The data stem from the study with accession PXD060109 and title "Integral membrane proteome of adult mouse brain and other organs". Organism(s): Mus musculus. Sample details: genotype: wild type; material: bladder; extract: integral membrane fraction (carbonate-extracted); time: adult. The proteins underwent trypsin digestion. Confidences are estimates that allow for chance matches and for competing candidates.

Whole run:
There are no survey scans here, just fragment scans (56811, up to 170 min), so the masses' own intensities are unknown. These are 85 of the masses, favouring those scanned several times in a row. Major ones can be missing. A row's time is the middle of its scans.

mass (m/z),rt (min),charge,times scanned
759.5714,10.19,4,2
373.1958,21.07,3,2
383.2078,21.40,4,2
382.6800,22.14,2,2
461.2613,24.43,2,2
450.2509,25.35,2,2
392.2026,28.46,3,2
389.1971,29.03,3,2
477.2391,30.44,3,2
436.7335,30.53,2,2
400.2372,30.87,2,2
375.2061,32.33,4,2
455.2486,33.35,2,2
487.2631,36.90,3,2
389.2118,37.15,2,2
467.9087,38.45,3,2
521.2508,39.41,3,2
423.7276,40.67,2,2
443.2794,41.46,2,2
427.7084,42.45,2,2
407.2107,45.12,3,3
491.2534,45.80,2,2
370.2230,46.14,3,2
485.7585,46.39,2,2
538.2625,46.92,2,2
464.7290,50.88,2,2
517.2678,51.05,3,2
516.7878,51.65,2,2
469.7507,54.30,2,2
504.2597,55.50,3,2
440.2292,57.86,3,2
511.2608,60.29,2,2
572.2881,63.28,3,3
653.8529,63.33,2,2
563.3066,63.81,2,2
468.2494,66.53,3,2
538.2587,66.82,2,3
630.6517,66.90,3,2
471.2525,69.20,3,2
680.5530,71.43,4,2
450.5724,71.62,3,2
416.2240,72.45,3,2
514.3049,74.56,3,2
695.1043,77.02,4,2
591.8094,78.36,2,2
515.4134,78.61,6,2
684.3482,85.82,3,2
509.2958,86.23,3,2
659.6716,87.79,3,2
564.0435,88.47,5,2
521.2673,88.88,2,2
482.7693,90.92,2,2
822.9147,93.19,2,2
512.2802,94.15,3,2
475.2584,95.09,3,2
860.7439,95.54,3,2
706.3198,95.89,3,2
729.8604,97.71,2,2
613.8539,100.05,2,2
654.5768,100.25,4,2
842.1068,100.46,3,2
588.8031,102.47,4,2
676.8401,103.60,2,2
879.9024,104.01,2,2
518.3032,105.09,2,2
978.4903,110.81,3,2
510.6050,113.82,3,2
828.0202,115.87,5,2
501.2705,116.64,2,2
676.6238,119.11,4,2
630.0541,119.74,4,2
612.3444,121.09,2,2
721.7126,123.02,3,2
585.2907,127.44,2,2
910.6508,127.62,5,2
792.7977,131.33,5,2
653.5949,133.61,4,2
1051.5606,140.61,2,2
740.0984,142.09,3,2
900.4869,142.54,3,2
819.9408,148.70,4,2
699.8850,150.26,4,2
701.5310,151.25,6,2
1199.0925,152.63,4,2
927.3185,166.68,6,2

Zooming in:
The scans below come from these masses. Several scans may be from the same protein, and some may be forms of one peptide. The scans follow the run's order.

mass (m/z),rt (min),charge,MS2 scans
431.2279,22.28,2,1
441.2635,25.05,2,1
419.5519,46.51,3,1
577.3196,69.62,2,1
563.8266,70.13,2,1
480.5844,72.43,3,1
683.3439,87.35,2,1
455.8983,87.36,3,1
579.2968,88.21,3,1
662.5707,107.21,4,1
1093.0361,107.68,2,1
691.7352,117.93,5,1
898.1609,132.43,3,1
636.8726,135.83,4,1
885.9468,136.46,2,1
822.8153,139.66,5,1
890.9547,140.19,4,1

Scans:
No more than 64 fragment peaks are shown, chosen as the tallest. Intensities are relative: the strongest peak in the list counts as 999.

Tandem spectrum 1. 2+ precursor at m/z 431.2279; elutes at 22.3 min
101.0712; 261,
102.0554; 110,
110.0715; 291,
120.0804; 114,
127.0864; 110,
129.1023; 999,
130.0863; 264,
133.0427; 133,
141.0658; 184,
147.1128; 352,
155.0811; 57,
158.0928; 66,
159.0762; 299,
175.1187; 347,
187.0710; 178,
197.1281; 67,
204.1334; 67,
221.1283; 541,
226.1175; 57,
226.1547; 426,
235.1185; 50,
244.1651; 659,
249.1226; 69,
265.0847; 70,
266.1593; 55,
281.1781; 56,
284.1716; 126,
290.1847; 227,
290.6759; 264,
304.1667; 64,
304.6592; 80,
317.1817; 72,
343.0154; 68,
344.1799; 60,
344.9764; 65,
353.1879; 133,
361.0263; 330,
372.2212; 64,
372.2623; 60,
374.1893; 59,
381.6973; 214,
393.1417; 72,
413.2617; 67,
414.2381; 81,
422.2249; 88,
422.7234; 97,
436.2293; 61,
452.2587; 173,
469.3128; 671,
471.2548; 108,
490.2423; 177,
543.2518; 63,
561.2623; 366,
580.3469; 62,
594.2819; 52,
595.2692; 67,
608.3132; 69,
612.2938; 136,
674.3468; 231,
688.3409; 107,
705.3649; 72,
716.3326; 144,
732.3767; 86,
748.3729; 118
Peak identities: Imm-Q at 101.0712; y(1)-H2O+ at 129.1023; y(1)-NH3+ at 130.0863; y(1)+ at 147.1128; y(2)-H2O+ at 226.1547; y(2)+ at 244.1651; b(2)+ at 265.0847; y(5)-NH3++ at 290.6759; y(3)+ at 372.2623; b(3)+ at 393.1417; prec-H2O++ at 422.2249; y(4)+ at 469.3128; y(5)-NH3+ at 580.3469
Best match: LC(+47.98)QPKPK
Reliability: 90%
From: Large ribosomal subunit protein eL29 (Rpl29, P47915)

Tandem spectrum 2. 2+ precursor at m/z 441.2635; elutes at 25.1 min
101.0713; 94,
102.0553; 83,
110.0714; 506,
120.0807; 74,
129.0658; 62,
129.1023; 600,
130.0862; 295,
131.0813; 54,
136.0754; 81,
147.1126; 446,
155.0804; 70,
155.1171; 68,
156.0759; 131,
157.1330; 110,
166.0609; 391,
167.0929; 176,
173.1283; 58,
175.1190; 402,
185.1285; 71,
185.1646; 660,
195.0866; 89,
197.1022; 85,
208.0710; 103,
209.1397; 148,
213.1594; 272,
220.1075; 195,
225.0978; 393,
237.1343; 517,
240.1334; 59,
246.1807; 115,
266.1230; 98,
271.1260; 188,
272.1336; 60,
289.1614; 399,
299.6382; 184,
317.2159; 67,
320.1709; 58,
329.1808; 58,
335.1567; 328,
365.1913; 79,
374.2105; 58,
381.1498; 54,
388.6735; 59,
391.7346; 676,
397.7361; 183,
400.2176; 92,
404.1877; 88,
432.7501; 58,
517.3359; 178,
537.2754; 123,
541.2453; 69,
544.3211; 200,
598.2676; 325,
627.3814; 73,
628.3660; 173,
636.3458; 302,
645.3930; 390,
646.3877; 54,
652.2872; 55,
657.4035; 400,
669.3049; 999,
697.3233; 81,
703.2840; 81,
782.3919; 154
Peak identities: Imm-Q at 101.0713; Imm-H at 110.0714; y(1)-H2O+ at 129.1023; y(1)-NH3+ at 130.0862; y(1)+ at 147.1126; a(2)+ at 209.1397; b(2)+ at 237.1343; y(2)+ at 246.1807; y(3)+ at 317.2159; int(QSL) at 329.1808; b(3)+ at 365.1913; int(QSLA) at 400.2176; prec-NH3++ at 432.7501; y(5)+ at 517.3359; y(6)-H2O+ at 627.3814; y(6)-NH3+ at 628.3660; b(6)+ at 636.3458; y(6)+ at 645.3930
Best match: VHQSLAVK
Reliability: 99%
From: Antigen peptide transporter 1 (Tap1, P21958)

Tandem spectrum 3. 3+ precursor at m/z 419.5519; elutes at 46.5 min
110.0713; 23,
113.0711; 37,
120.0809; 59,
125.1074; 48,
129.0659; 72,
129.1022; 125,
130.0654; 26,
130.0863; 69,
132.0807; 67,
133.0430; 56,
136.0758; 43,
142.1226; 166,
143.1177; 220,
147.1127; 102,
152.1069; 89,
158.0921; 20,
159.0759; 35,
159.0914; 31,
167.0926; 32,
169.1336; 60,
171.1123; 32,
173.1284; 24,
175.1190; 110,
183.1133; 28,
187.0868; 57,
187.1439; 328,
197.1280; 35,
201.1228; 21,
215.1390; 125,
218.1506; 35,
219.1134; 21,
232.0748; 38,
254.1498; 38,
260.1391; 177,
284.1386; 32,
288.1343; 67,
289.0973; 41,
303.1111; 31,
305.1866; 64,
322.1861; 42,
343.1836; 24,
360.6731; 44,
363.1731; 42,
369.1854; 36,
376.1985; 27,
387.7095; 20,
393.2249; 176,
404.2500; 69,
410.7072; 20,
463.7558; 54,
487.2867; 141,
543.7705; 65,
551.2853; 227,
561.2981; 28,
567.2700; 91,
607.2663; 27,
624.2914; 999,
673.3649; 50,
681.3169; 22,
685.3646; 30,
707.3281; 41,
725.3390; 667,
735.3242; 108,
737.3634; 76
Peak identities: Imm-H at 110.0713; y(1)-H2O+ at 129.1022; y(1)-NH3+ at 130.0863; Imm-C(cam) at 133.0430; a(2)+ at 143.1177; y(1)+ at 147.1127; b(2)+ at 171.1123; y(2)-NH3+ at 201.1228; y(2)+ at 218.1506; y(6)++ at 343.1836; y(4)+ at 404.2500; y(9)++ at 463.7558; y(10)++ at 543.7705; y(6)+ at 685.3646
Best match: GLC(+57.02)GAIH(+57.02)SSVAK
Reliability: 40%
From: ATP synthase F(1) complex subunit gamma, mitochondrial (Atp5f1c, Q91VR2), if the peptide is right

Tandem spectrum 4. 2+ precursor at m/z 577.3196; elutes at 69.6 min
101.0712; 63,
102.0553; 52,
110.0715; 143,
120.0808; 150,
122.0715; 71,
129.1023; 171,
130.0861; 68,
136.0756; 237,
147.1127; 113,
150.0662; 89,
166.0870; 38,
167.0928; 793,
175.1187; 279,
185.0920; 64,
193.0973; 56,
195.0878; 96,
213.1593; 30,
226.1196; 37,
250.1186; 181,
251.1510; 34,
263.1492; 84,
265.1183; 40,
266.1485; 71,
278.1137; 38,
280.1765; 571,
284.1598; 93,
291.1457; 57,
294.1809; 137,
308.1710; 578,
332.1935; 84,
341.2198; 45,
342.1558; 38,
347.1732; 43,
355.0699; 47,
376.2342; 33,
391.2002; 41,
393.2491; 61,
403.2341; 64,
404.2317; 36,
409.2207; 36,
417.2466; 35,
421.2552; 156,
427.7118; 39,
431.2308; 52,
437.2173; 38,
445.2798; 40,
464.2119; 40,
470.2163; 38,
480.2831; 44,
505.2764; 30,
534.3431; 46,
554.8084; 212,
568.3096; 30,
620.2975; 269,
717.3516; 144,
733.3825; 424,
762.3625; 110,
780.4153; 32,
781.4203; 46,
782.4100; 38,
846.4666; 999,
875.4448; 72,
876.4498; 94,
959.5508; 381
Peak identities: Imm-H at 110.0715; a(1)+ at 167.0928; y(1)+ at 175.1187; a(2)+ at 280.1765; b(2)+ at 308.1710; b(3)+ at 421.2552; y(4)+ at 464.2119; y(9)++ at 480.2831; b(4)+ at 534.3431; prec-H2O++ at 568.3096; y(6)+ at 620.2975; y(7)+ at 733.3825; y(8)+ at 846.4666; y(9)+ at 959.5508
Best match: H(+57.02)LIIGVSSDR
Reliability: 75%
Close rivals: (+57.02)-HLIIGVSSDR (prob. 15%)
From: ATP synthase F(1) complex subunit gamma, mitochondrial (Atp5f1c, Q91VR2)

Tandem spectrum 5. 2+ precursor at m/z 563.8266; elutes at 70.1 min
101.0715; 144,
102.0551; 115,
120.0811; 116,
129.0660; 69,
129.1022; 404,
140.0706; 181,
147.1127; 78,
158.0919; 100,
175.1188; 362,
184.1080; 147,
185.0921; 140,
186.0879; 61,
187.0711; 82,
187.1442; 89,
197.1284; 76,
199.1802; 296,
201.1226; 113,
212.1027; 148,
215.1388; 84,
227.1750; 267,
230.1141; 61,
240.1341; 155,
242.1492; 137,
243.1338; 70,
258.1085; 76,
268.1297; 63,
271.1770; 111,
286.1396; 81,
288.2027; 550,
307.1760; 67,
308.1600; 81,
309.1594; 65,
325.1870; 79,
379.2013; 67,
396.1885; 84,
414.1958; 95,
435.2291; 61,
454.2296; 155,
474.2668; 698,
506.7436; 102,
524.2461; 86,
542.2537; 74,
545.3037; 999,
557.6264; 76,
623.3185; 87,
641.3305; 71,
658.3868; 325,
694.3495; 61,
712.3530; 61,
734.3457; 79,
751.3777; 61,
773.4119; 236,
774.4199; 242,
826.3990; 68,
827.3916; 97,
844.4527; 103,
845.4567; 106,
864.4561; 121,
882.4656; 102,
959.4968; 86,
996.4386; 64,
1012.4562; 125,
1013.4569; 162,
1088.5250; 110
Peak identities: none
Best match: unidentified

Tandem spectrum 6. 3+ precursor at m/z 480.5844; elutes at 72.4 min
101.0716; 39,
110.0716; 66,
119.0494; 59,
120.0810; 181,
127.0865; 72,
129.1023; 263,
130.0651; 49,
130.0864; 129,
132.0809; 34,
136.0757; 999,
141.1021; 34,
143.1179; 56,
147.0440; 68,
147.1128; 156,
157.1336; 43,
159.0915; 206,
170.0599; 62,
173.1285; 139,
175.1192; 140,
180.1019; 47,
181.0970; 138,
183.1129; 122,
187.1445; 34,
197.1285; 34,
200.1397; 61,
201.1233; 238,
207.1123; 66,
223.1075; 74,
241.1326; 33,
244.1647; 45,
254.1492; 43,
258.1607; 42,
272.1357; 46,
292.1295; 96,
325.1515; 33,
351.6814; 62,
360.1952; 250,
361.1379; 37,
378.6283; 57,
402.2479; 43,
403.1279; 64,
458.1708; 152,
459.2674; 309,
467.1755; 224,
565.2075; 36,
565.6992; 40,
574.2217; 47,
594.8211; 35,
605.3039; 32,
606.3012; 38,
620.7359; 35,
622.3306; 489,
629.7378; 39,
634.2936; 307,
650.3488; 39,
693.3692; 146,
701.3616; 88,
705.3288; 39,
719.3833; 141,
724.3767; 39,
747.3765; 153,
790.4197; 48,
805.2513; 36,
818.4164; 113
Peak identities: Imm-F at 120.0810; Imm-Y at 136.0757; y(1)+ at 175.1192; a(2)+ at 207.1123; y(2)-NH3+ at 272.1357; int(AYG) at 292.1295; y(3)+ at 402.2479; y(4)+ at 459.2674; y(5)-NH3+ at 605.3039; a(5)+ at 606.3012; y(5)+ at 622.3306; b(5)+ at 634.2936; y(6)+ at 693.3692; a(6)+ at 719.3833; b(6)+ at 747.3765; a(7)+ at 790.4197; b(7)+ at 818.4164
Best match: SFRENIAYGLNR
Reliability: 99%
From: Antigen peptide transporter 1 (Tap1, P21958)

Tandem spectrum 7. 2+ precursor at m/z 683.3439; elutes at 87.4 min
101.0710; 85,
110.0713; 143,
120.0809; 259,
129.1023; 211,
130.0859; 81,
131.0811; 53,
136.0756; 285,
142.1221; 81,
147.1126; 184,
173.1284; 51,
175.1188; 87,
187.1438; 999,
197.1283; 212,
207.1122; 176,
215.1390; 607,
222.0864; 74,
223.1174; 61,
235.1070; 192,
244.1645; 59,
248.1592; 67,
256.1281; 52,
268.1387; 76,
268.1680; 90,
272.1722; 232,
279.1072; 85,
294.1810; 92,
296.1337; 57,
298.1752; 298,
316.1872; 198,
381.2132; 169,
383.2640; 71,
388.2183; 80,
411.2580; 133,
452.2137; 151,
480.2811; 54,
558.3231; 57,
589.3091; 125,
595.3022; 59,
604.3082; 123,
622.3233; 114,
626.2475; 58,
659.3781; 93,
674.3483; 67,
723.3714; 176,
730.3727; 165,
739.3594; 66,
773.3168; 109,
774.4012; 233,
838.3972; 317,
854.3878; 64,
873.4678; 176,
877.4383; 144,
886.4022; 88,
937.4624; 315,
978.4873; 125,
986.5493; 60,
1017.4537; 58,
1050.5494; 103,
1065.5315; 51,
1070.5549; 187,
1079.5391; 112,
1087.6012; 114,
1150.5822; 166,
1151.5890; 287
Peak identities: Imm-Q at 101.0710; Imm-H at 110.0713; Imm-F at 120.0809; y(1)-H2O+ at 129.1023; y(1)-NH3+ at 130.0859; a(1)+ at 131.0811; y(1)+ at 147.1126; a(2)+ at 268.1387; y(2)+ at 294.1810; b(2)+ at 296.1337; y(3)+ at 381.2132; y(4)+ at 480.2811; y(10)-H2O++ at 595.3022; y(10)++ at 604.3082; b(5)+ at 626.2475; b(6)+ at 773.3168; b(7)+ at 886.4022; y(9)+ at 1070.5549
Best match: (+57.02)-THSDQFLVSFK
Reliability: 60%
Close rivals: TH(+57.02)SDQFLVSFK (prob. 25%)
From: ATP synthase F(1) complex subunit gamma, mitochondrial (Atp5f1c, Q91VR2)

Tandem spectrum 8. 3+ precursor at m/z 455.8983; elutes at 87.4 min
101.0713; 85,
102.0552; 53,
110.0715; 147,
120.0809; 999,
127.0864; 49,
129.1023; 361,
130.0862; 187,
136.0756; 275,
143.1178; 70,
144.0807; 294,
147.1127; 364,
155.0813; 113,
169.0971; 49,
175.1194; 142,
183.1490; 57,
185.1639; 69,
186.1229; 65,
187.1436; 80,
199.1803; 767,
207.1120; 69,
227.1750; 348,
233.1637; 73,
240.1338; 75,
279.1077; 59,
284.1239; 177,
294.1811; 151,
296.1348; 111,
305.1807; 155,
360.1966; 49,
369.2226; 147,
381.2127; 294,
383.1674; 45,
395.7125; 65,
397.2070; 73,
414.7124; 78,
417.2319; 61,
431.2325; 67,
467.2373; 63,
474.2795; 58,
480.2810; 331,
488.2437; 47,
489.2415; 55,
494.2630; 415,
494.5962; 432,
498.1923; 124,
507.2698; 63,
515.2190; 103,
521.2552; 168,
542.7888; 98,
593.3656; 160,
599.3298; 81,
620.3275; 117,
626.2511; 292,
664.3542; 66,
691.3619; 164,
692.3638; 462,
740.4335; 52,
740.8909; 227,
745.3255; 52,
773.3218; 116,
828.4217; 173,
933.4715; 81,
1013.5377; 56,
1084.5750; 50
Peak identities: Imm-Q at 101.0713; Imm-H at 110.0715; Imm-F at 120.0809; y(1)-H2O+ at 129.1023; y(1)-NH3+ at 130.0862; y(1)+ at 147.1127; y(2)+ at 294.1811; b(2)+ at 296.1348; y(3)+ at 381.2127; b(3)+ at 383.1674; y(4)+ at 480.2810; b(4)+ at 498.1923; y(5)+ at 593.3656; b(5)+ at 626.2511; y(6)+ at 740.4335; a(6)+ at 745.3255; b(6)+ at 773.3218
Best match: TH(+57.02)SDQFLVSFK
Reliability: 40%
Close rivals: (+57.02)-THSDQFLVSFK (prob. 30%)
From: ATP synthase F(1) complex subunit gamma, mitochondrial (Atp5f1c, Q91VR2), if the peptide is right

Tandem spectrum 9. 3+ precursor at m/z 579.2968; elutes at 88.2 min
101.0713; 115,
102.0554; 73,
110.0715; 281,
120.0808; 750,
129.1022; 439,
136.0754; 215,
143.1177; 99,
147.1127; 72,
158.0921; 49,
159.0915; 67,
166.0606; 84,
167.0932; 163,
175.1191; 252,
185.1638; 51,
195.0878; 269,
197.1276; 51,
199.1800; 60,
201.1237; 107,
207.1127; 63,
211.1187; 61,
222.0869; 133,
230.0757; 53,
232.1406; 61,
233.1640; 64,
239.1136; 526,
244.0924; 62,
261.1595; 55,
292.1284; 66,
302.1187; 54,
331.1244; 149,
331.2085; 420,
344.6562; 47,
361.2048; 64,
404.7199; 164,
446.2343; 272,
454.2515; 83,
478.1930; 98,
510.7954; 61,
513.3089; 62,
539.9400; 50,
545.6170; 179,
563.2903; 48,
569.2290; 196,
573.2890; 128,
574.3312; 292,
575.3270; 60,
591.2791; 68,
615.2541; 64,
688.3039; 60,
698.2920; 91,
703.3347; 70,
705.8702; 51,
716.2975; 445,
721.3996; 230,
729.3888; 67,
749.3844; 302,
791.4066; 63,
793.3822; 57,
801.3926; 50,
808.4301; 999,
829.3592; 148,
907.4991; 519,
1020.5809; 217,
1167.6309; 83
Peak identities: Imm-Q at 101.0713; Imm-H at 110.0715; Imm-F at 120.0808; y(1)-NH3+ at 158.0921; y(1)+ at 175.1191; a(2)+ at 211.1187; y(2)+ at 232.1406; int(FL-CO) at 233.1640; b(2)+ at 239.1136; int(DQ) at 244.0924; int(FL) at 261.1595; int(SDQ) at 331.1244; y(3)+ at 331.2085; y(6)++ at 361.2048; y(7)++ at 404.7199; y(4)+ at 446.2343; y(8)++ at 454.2515; int(SDQF) at 478.1930; y(9)++ at 510.7954; y(14)+++ at 545.6170; b(5)+ at 569.2290; prec-H2O+++ at 573.2890; y(5)+ at 574.3312; y(10)-H2O++ at 575.3270; a(6)+ at 688.3039; b(6)-H2O+ at 698.2920; b(12)++ at 703.3347; y(12)++ at 705.8702; b(6)+ at 716.2975; y(6)+ at 721.3996; y(13)++ at 749.3844; y(7)-NH3+ at 791.4066; y(7)+ at 808.4301; y(8)+ at 907.4991; y(9)+ at 1020.5809
Best match: THSDQFLVSFKDVGR
Reliability: 99%
From: ATP synthase F(1) complex subunit gamma, mitochondrial (Atp5f1c, Q91VR2)

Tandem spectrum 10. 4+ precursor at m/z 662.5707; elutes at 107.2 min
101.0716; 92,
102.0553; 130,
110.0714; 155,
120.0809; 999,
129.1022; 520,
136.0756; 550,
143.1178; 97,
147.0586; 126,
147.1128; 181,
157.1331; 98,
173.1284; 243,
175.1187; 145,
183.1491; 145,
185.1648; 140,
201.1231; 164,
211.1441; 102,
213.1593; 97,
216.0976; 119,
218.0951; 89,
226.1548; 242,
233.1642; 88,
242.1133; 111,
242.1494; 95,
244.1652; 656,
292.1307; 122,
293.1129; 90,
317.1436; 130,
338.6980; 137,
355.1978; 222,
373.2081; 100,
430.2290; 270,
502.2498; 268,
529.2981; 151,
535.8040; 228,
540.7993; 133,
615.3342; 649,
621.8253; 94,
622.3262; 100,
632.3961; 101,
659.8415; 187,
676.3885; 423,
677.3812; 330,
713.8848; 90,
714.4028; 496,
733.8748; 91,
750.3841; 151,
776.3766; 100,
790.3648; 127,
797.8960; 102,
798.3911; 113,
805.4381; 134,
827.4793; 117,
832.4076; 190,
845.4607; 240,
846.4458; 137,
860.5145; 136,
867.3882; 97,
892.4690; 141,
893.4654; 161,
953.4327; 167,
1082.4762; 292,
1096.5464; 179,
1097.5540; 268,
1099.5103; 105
Peak identities: Imm-E at 102.0553; Imm-F at 120.0809; y(1)-H2O+ at 129.1022; Imm-Y at 136.0756; y(1)+ at 147.1128; y(2)-H2O+ at 226.1548; a(2)+ at 233.1642; y(2)+ at 244.1652; y(3)-H2O+ at 355.1978; y(3)+ at 373.2081; y(4)+ at 502.2498; y(5)+ at 615.3342; y(6)+ at 714.4028; b(6)+ at 790.3648; y(7)+ at 827.4793; b(7)+ at 953.4327; b(8)+ at 1082.4762
Best match: IFDREEYEKEC(+57.02)SFSLVLEEPK
Reliability: 99%
From: Na/Ca exchanger (Q9ET72)

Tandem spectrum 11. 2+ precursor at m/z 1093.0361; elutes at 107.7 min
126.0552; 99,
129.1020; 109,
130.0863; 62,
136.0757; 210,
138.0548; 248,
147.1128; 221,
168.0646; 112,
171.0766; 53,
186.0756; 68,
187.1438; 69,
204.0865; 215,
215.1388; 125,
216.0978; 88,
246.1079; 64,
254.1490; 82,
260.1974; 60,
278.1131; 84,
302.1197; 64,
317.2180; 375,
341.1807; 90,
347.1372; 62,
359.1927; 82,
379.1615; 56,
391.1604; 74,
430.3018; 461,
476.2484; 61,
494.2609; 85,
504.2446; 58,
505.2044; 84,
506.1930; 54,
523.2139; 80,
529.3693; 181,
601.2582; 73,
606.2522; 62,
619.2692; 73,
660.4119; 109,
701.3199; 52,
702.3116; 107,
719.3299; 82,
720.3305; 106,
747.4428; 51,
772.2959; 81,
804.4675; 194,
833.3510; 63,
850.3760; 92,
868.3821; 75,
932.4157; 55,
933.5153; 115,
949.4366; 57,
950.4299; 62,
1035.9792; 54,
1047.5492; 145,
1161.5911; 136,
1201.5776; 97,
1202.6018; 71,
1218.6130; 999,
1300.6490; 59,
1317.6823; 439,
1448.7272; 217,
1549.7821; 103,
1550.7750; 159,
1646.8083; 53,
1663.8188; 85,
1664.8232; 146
Peak identities: y(1)-H2O+ at 129.1020; y(1)-NH3+ at 130.0863; Imm-Y at 136.0757; y(1)+ at 147.1128; a(2)+ at 187.1438; b(2)+ at 215.1388; int(NT) at 216.0978; int(TGS) at 246.1079; b(3)-H2O+ at 254.1490; y(2)+ at 260.1974; int(YN) at 278.1131; y(3)+ at 317.2180; b(4)-H2O+ at 341.1807; int(NTM) at 347.1372; b(4)+ at 359.1927; int(YNT) at 379.1615; y(4)+ at 430.3018; b(5)-H2O+ at 504.2446; y(5)+ at 529.3693; b(6)-NH3+ at 619.2692; y(6)+ at 660.4119; b(7)-H2O+ at 719.3299; y(7)+ at 747.4428; y(8)+ at 804.4675; b(8)-H2O+ at 850.3760; b(8)+ at 868.3821; y(9)+ at 933.5153; b(9)-H2O+ at 949.4366; b(9)-NH3+ at 950.4299; y(10)+ at 1047.5492; y(11)+ at 1161.5911; y(12)-NH3+ at 1201.5776; y(12)+ at 1218.6130; y(13)-NH3+ at 1300.6490; y(13)+ at 1317.6823; y(14)+ at 1448.7272; y(15)+ at 1549.7821; y(15)+ isotope at 1550.7750; y(16)+ at 1663.8188; y(16)+ isotope at 1664.8232
Best match: LTGSYNTMVGNNEGSMVLGLK
Reliability: 99%
From: Sorting and assembly machinery component 50 homolog (Samm50, Q8BGH2)

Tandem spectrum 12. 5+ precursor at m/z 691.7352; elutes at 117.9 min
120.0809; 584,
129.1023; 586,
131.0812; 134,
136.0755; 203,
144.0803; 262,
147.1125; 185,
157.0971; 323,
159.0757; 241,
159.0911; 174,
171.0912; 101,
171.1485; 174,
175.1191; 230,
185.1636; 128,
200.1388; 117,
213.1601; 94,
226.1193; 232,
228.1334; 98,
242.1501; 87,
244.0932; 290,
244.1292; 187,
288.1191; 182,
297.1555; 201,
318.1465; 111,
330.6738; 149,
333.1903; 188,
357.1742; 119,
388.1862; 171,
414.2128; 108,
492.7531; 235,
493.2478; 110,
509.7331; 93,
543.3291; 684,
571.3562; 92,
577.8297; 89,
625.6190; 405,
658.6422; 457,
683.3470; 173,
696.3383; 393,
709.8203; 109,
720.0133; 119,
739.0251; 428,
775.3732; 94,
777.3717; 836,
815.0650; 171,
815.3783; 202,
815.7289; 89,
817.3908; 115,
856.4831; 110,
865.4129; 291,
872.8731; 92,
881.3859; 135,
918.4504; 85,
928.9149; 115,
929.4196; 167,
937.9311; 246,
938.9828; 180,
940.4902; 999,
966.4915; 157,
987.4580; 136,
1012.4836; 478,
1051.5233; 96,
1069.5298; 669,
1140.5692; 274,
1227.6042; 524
Peak identities: Imm-F at 120.0809; a(2)+ at 171.1485; y(1)+ at 175.1191; int(GAL) at 242.1501; int(DGA) at 244.0932; y(5)++ at 330.6738; int(LDGA) at 357.1742; y(6)++ at 388.1862; y(8)++ at 509.7331; y(15)+++ at 625.6190; y(16)+++ at 658.6422; y(17)+++ at 696.3383; y(11)++ at 709.8203; y(18)+++ at 720.0133; y(19)+++ at 739.0251; y(6)+ at 775.3732; y(20)+++ at 777.3717; y(21)+++ at 815.0650; b(8)+ at 865.4129; y(14)-NH3++ at 872.8731; y(14)++ at 881.3859; y(15)-H2O++ at 928.9149; y(15)-NH3++ at 929.4196; y(15)++ at 937.9311; y(16)++ at 987.4580; b(9)+ at 1012.4836
Best match: VVNSHVDNFLDGALVLEVDERDQDDEEARR
Reliability: 90%
From: Sodium/calcium exchanger 1 (Slc8a1, P70414)
Probable second peptide in the scan: GVSAEYSFPLWK (2+), giving y(1)+ at 147.1125; b(2)+ at 157.0971; b(3)+ at 244.1292; y(2)+ at 333.1903; y(4)+ at 543.3291; y(7)+ at 940.4902; y(8)+ at 1069.5298; y(9)+ at 1140.5692; y(10)+ at 1227.6042

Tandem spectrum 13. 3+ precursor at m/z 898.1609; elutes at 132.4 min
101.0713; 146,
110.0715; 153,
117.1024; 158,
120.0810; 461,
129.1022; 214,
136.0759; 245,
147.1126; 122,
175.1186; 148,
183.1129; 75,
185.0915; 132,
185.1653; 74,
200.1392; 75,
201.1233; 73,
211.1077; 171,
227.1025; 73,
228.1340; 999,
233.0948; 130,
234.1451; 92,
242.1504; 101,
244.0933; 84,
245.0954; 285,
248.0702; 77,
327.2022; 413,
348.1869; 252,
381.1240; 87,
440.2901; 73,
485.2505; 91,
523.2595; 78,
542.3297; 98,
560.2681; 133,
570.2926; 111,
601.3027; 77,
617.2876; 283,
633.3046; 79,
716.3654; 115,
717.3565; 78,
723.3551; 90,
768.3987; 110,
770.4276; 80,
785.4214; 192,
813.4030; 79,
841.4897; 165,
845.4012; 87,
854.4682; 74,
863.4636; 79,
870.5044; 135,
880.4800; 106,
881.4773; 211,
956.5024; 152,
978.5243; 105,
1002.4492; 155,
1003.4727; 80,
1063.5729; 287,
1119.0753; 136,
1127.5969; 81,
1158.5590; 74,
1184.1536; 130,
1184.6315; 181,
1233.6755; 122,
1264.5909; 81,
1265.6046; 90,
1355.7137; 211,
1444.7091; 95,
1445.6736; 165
Peak identities: Imm-Q at 101.0713; Imm-H at 110.0715; Imm-F at 120.0810; y(1)-H2O+ at 129.1022; y(1)+ at 147.1126; a(2)+ at 200.1392; b(2)-NH3+ at 211.1077; b(2)+ at 228.1340; b(3)+ at 327.2022; y(4)+ at 348.1869; b(4)+ at 440.2901; y(6)+ at 560.2681; y(7)+ at 617.2876; y(15)+ at 1355.7137
Best match: VQVLQGLTFTLHPGTVTALVGPN(+0.98)GSGK
Reliability: 90%
From: Antigen peptide transporter 1 (Tap1, P21958)

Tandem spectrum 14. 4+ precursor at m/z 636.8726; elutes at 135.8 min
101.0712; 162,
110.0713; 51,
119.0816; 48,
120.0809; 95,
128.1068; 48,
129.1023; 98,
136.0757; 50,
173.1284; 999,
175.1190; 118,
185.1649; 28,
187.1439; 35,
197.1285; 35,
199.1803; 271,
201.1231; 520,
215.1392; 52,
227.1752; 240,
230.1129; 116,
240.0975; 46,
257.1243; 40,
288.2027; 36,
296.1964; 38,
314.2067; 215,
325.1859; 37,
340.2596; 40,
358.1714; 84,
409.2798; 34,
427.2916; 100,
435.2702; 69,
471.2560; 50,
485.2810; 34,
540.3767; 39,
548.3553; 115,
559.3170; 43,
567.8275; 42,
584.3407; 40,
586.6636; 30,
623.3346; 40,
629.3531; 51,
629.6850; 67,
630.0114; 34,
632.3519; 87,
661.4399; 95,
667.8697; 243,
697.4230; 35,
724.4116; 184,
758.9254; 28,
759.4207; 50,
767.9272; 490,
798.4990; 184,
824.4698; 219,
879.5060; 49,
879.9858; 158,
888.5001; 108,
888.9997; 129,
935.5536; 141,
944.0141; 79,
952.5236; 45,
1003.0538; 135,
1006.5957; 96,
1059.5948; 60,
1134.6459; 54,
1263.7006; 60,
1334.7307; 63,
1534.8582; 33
Peak identities: Imm-Q at 101.0712; Imm-H at 110.0713; Imm-F at 120.0809; a(2)+ at 173.1284; y(1)+ at 175.1190; int(IT-CO) at 187.1439; int(IT-H2O) at 197.1285; int(LL-CO) at 199.1803; b(2)+ at 201.1231; int(IT) at 215.1392; int(LL) at 227.1752; int(TQ) at 230.1129; int(QQ) at 257.1243; y(2)+ at 288.2027; b(3)-H2O+ at 296.1964; b(3)+ at 314.2067; int(LLI) at 340.2596; int(TQQ) at 358.1714; b(4)-H2O+ at 409.2798; b(4)+ at 427.2916; y(3)+ at 435.2702; int(ITQQ) at 471.2560; b(5)+ at 540.3767; y(4)+ at 548.3553; y(9)-NH3++ at 559.3170; y(9)++ at 567.8275; y(10)++ at 632.3519; y(5)+ at 661.4399; y(11)++ at 667.8697; y(12)++ at 724.4116; y(13)-H2O++ at 758.9254; y(13)-NH3++ at 759.4207; y(13)++ at 767.9272; y(6)+ at 798.4990; y(14)++ at 824.4698; y(15)-NH3++ at 879.9858; y(15)++ at 888.5001; y(15)++ isotope at 888.9997; y(7)+ at 935.5536; y(16)-NH3++ at 944.0141; y(16)++ at 952.5236; y(17)++ at 1003.0538; y(8)+ at 1006.5957; y(18)++ at 1059.5948; y(9)+ at 1134.6459; y(10)+ at 1263.7006; y(11)+ at 1334.7307; y(13)+ at 1534.8582
Best match: TVLLITQQLSLAEQAHHILFLR
Reliability: 99%
From: Antigen peptide transporter 1 (Tap1, P21958)

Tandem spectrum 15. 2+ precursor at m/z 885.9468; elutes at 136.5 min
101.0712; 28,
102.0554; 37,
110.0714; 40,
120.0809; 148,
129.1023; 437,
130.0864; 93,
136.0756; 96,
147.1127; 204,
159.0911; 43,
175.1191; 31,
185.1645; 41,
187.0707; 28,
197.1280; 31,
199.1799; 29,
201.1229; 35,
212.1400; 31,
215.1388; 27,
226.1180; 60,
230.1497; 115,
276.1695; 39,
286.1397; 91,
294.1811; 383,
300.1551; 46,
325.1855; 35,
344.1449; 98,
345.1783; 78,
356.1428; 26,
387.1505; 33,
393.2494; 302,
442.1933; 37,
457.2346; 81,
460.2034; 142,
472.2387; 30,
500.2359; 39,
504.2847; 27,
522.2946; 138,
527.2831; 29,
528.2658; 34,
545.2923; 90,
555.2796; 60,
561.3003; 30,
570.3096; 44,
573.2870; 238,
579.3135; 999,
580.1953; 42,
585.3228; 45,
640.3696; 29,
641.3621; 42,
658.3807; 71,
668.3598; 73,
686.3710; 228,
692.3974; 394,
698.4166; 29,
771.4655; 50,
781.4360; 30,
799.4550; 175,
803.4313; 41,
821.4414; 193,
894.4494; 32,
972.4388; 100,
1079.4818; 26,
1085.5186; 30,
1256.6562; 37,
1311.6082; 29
Peak identities: Imm-E at 102.0554; Imm-F at 120.0809; y(1)-H2O+ at 129.1023; y(1)-NH3+ at 130.0864; y(1)+ at 147.1127; int(GE) at 187.0707; b(2)-H2O+ at 212.1400; b(2)+ at 230.1497; y(2)-H2O+ at 276.1695; int(GEV) at 286.1397; y(2)+ at 294.1811; int(EIG) at 300.1551; int(DDI) at 344.1449; b(3)+ at 345.1783; y(3)+ at 393.2494; b(4)-H2O+ at 442.1933; b(4)+ at 460.2034; int(KDDI) at 472.2387; y(4)-H2O+ at 504.2847; y(4)+ at 522.2946; a(5)+ at 545.2923; b(5)-H2O+ at 555.2796; y(5)-H2O+ at 561.3003; b(5)+ at 573.2870; y(5)+ at 579.3135; a(6)+ at 658.3807; b(6)-H2O+ at 668.3598; b(6)+ at 686.3710; y(6)+ at 692.3974; a(7)+ at 771.4655; b(7)+ at 799.4550; y(7)-H2O+ at 803.4313; y(7)+ at 821.4414; y(8)+ at 972.4388; b(9)+ at 1079.4818; y(9)+ at 1085.5186
Best match: TKDDIIIC(+47.98)EIGEVFK
Reliability: 90%
From: Sorting and assembly machinery component 50 homolog (Samm50, Q8BGH2)

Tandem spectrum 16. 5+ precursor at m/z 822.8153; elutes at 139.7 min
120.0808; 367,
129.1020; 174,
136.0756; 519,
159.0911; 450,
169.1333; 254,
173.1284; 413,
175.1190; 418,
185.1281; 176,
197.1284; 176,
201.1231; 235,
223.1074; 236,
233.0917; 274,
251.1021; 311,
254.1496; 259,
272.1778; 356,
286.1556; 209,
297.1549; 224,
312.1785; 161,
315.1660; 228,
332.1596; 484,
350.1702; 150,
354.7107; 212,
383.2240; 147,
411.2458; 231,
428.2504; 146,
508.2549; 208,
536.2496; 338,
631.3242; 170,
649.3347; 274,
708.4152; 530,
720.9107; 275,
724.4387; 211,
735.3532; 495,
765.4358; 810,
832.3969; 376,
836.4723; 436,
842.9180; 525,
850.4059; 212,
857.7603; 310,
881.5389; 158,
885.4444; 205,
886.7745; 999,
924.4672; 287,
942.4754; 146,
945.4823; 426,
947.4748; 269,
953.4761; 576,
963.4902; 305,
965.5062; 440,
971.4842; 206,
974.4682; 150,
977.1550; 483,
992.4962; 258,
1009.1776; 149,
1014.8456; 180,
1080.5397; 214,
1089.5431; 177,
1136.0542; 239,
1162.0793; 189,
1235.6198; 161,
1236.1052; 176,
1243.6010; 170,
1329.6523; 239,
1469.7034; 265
Peak identities: Imm-F at 120.0808; Imm-Y at 136.0756; Imm-W at 159.0911; y(1)+ at 175.1190; a(2)+ at 223.1074; b(2)-H2O+ at 233.0917; b(2)+ at 251.1021; y(2)+ at 312.1785; int(IGGS) at 315.1660; b(3)-H2O+ at 332.1596; b(3)+ at 350.1702; y(3)+ at 411.2458; a(4)+ at 508.2549; b(4)+ at 536.2496; b(5)-H2O+ at 631.3242; b(5)+ at 649.3347; b(8)-H2O+ at 832.3969; b(8)+ at 850.4059; b(9)-H2O+ at 945.4823; b(9)+ at 963.4902; y(11)-H2O+ at 1235.6198; y(22)-H2O++ at 1329.6523
Best match: YSVWIGGSILASLSTFQQM(+15.99)WISKQEYDEAGPPIVHR
Reliability: 90%
From: Beta-actin-like protein 2 (Actbl2, Q8BFZ3)

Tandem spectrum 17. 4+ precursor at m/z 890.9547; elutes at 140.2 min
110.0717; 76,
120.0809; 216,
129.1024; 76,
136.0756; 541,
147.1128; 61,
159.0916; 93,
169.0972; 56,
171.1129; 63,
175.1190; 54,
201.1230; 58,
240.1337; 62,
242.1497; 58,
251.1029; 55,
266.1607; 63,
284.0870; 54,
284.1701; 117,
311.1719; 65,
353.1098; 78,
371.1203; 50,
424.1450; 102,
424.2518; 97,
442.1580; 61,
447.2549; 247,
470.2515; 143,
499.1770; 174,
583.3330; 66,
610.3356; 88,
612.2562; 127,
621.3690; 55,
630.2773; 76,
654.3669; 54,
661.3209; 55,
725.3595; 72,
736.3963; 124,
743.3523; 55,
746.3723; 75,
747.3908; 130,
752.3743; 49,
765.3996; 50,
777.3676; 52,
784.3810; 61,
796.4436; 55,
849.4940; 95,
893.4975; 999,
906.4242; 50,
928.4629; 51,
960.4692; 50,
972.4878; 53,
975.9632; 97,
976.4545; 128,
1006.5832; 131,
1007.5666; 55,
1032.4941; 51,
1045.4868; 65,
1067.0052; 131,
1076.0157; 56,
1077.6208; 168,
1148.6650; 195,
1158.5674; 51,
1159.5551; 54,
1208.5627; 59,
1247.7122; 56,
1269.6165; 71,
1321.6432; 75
Peak identities: Imm-H at 110.0717; Imm-F at 120.0809; y(1)-H2O+ at 129.1024; Imm-Y at 136.0756; y(1)+ at 147.1128; Imm-W at 159.0916; int(PA) at 169.0972; int(GL) at 171.1129; int(IS) at 201.1230; int(PAA) at 240.1337; int(AGL) at 242.1497; int(SY) at 251.1029; y(2)-H2O+ at 266.1607; b(3)-H2O+ at 284.0870; y(2)+ at 284.1701; int(PAAA) at 311.1719; b(4)-H2O+ at 371.1203; b(5)-H2O+ at 442.1580; y(8)++ at 447.2549; y(3)+ at 470.2515; b(6)-H2O+ at 499.1770; y(4)+ at 583.3330; y(17)+++ at 610.3356; b(7)-H2O+ at 612.2562; b(7)+ at 630.2773; y(5)+ at 654.3669; b(8)-H2O+ at 725.3595; b(8)+ at 743.3523; y(7)+ at 796.4436; y(8)+ at 893.4975; b(9)+ at 906.4242; b(18)++ at 975.9632; y(9)+ at 1006.5832; b(19)++ at 1032.4941; b(20)-H2O++ at 1067.0052; b(20)++ at 1076.0157; y(10)+ at 1077.6208; y(11)+ at 1148.6650; y(12)+ at 1247.7122; b(24)-NH3++ at 1269.6165
Best match: EGDSAGLLYWNSRPDAFAISYVAALPAAALWHK
Reliability: 99%
From: Antigen peptide transporter 1 (Tap1, P21958)

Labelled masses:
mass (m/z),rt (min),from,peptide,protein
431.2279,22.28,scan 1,LC(+47.98)QPKPK,Rpl29
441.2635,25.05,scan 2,VHQSLAVK,Tap1
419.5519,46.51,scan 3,GLC(+57.02)GAIH(+57.02)SSVAK (only a guess),"Atp5f1c, if the peptide is right"
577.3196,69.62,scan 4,H(+57.02)LIIGVSSDR (site uncertain),Atp5f1c
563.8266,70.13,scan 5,unassigned,-
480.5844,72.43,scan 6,SFRENIAYGLNR,Tap1
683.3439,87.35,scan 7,(+57.02)-THSDQFLVSFK (site uncertain),Atp5f1c
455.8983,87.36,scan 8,TH(+57.02)SDQFLVSFK (only a guess),"Atp5f1c, if the peptide is right"
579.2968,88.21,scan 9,THSDQFLVSFKDVGR,Atp5f1c
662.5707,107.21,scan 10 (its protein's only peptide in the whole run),IFDREEYEKEC(+57.02)SFSLVLEEPK,Na/Ca exchanger (Q9ET72) (rests on one peptide)
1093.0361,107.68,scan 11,LTGSYNTMVGNNEGSMVLGLK,Samm50
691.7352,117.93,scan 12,VVNSHVDNFLDGALVLEVDERDQDDEEARR,Slc8a1
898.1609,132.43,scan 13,VQVLQGLTFTLHPGTVTALVGPN(+0.98)GSGK,Tap1
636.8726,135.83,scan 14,TVLLITQQLSLAEQAHHILFLR,Tap1
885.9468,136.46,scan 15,TKDDIIIC(+47.98)EIGEVFK,Samm50
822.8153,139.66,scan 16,YSVWIGGSILASLSTFQQM(+15.99)WISKQEYDEAGPPIVHR,Actbl2
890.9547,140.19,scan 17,EGDSAGLLYWNSRPDAFAISYVAALPAAALWHK,Tap1

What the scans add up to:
- Scans 2, 6, 13, 14 and 17: 5 peptides of Antigen peptide transporter 1 (Tap1, P21958). These scans cover residues 100-132, 324-331, 494-520, 570-581 and 671-692 of its 724 residues.
- Scans 4, 7 and 9: 3 peptides of ATP synthase F(1) complex subunit gamma, mitochondrial (Atp5f1c, Q91VR2). These scans cover residues 91-100 and 144-158 of its 298 residues. Scans 3 and 8 may belong here too.
- Scans 11 and 15: 2 peptides of Sorting and assembly machinery component 50 homolog (Samm50, Q8BGH2). These scans cover residues 58-72 and 128-148 of its 469 residues.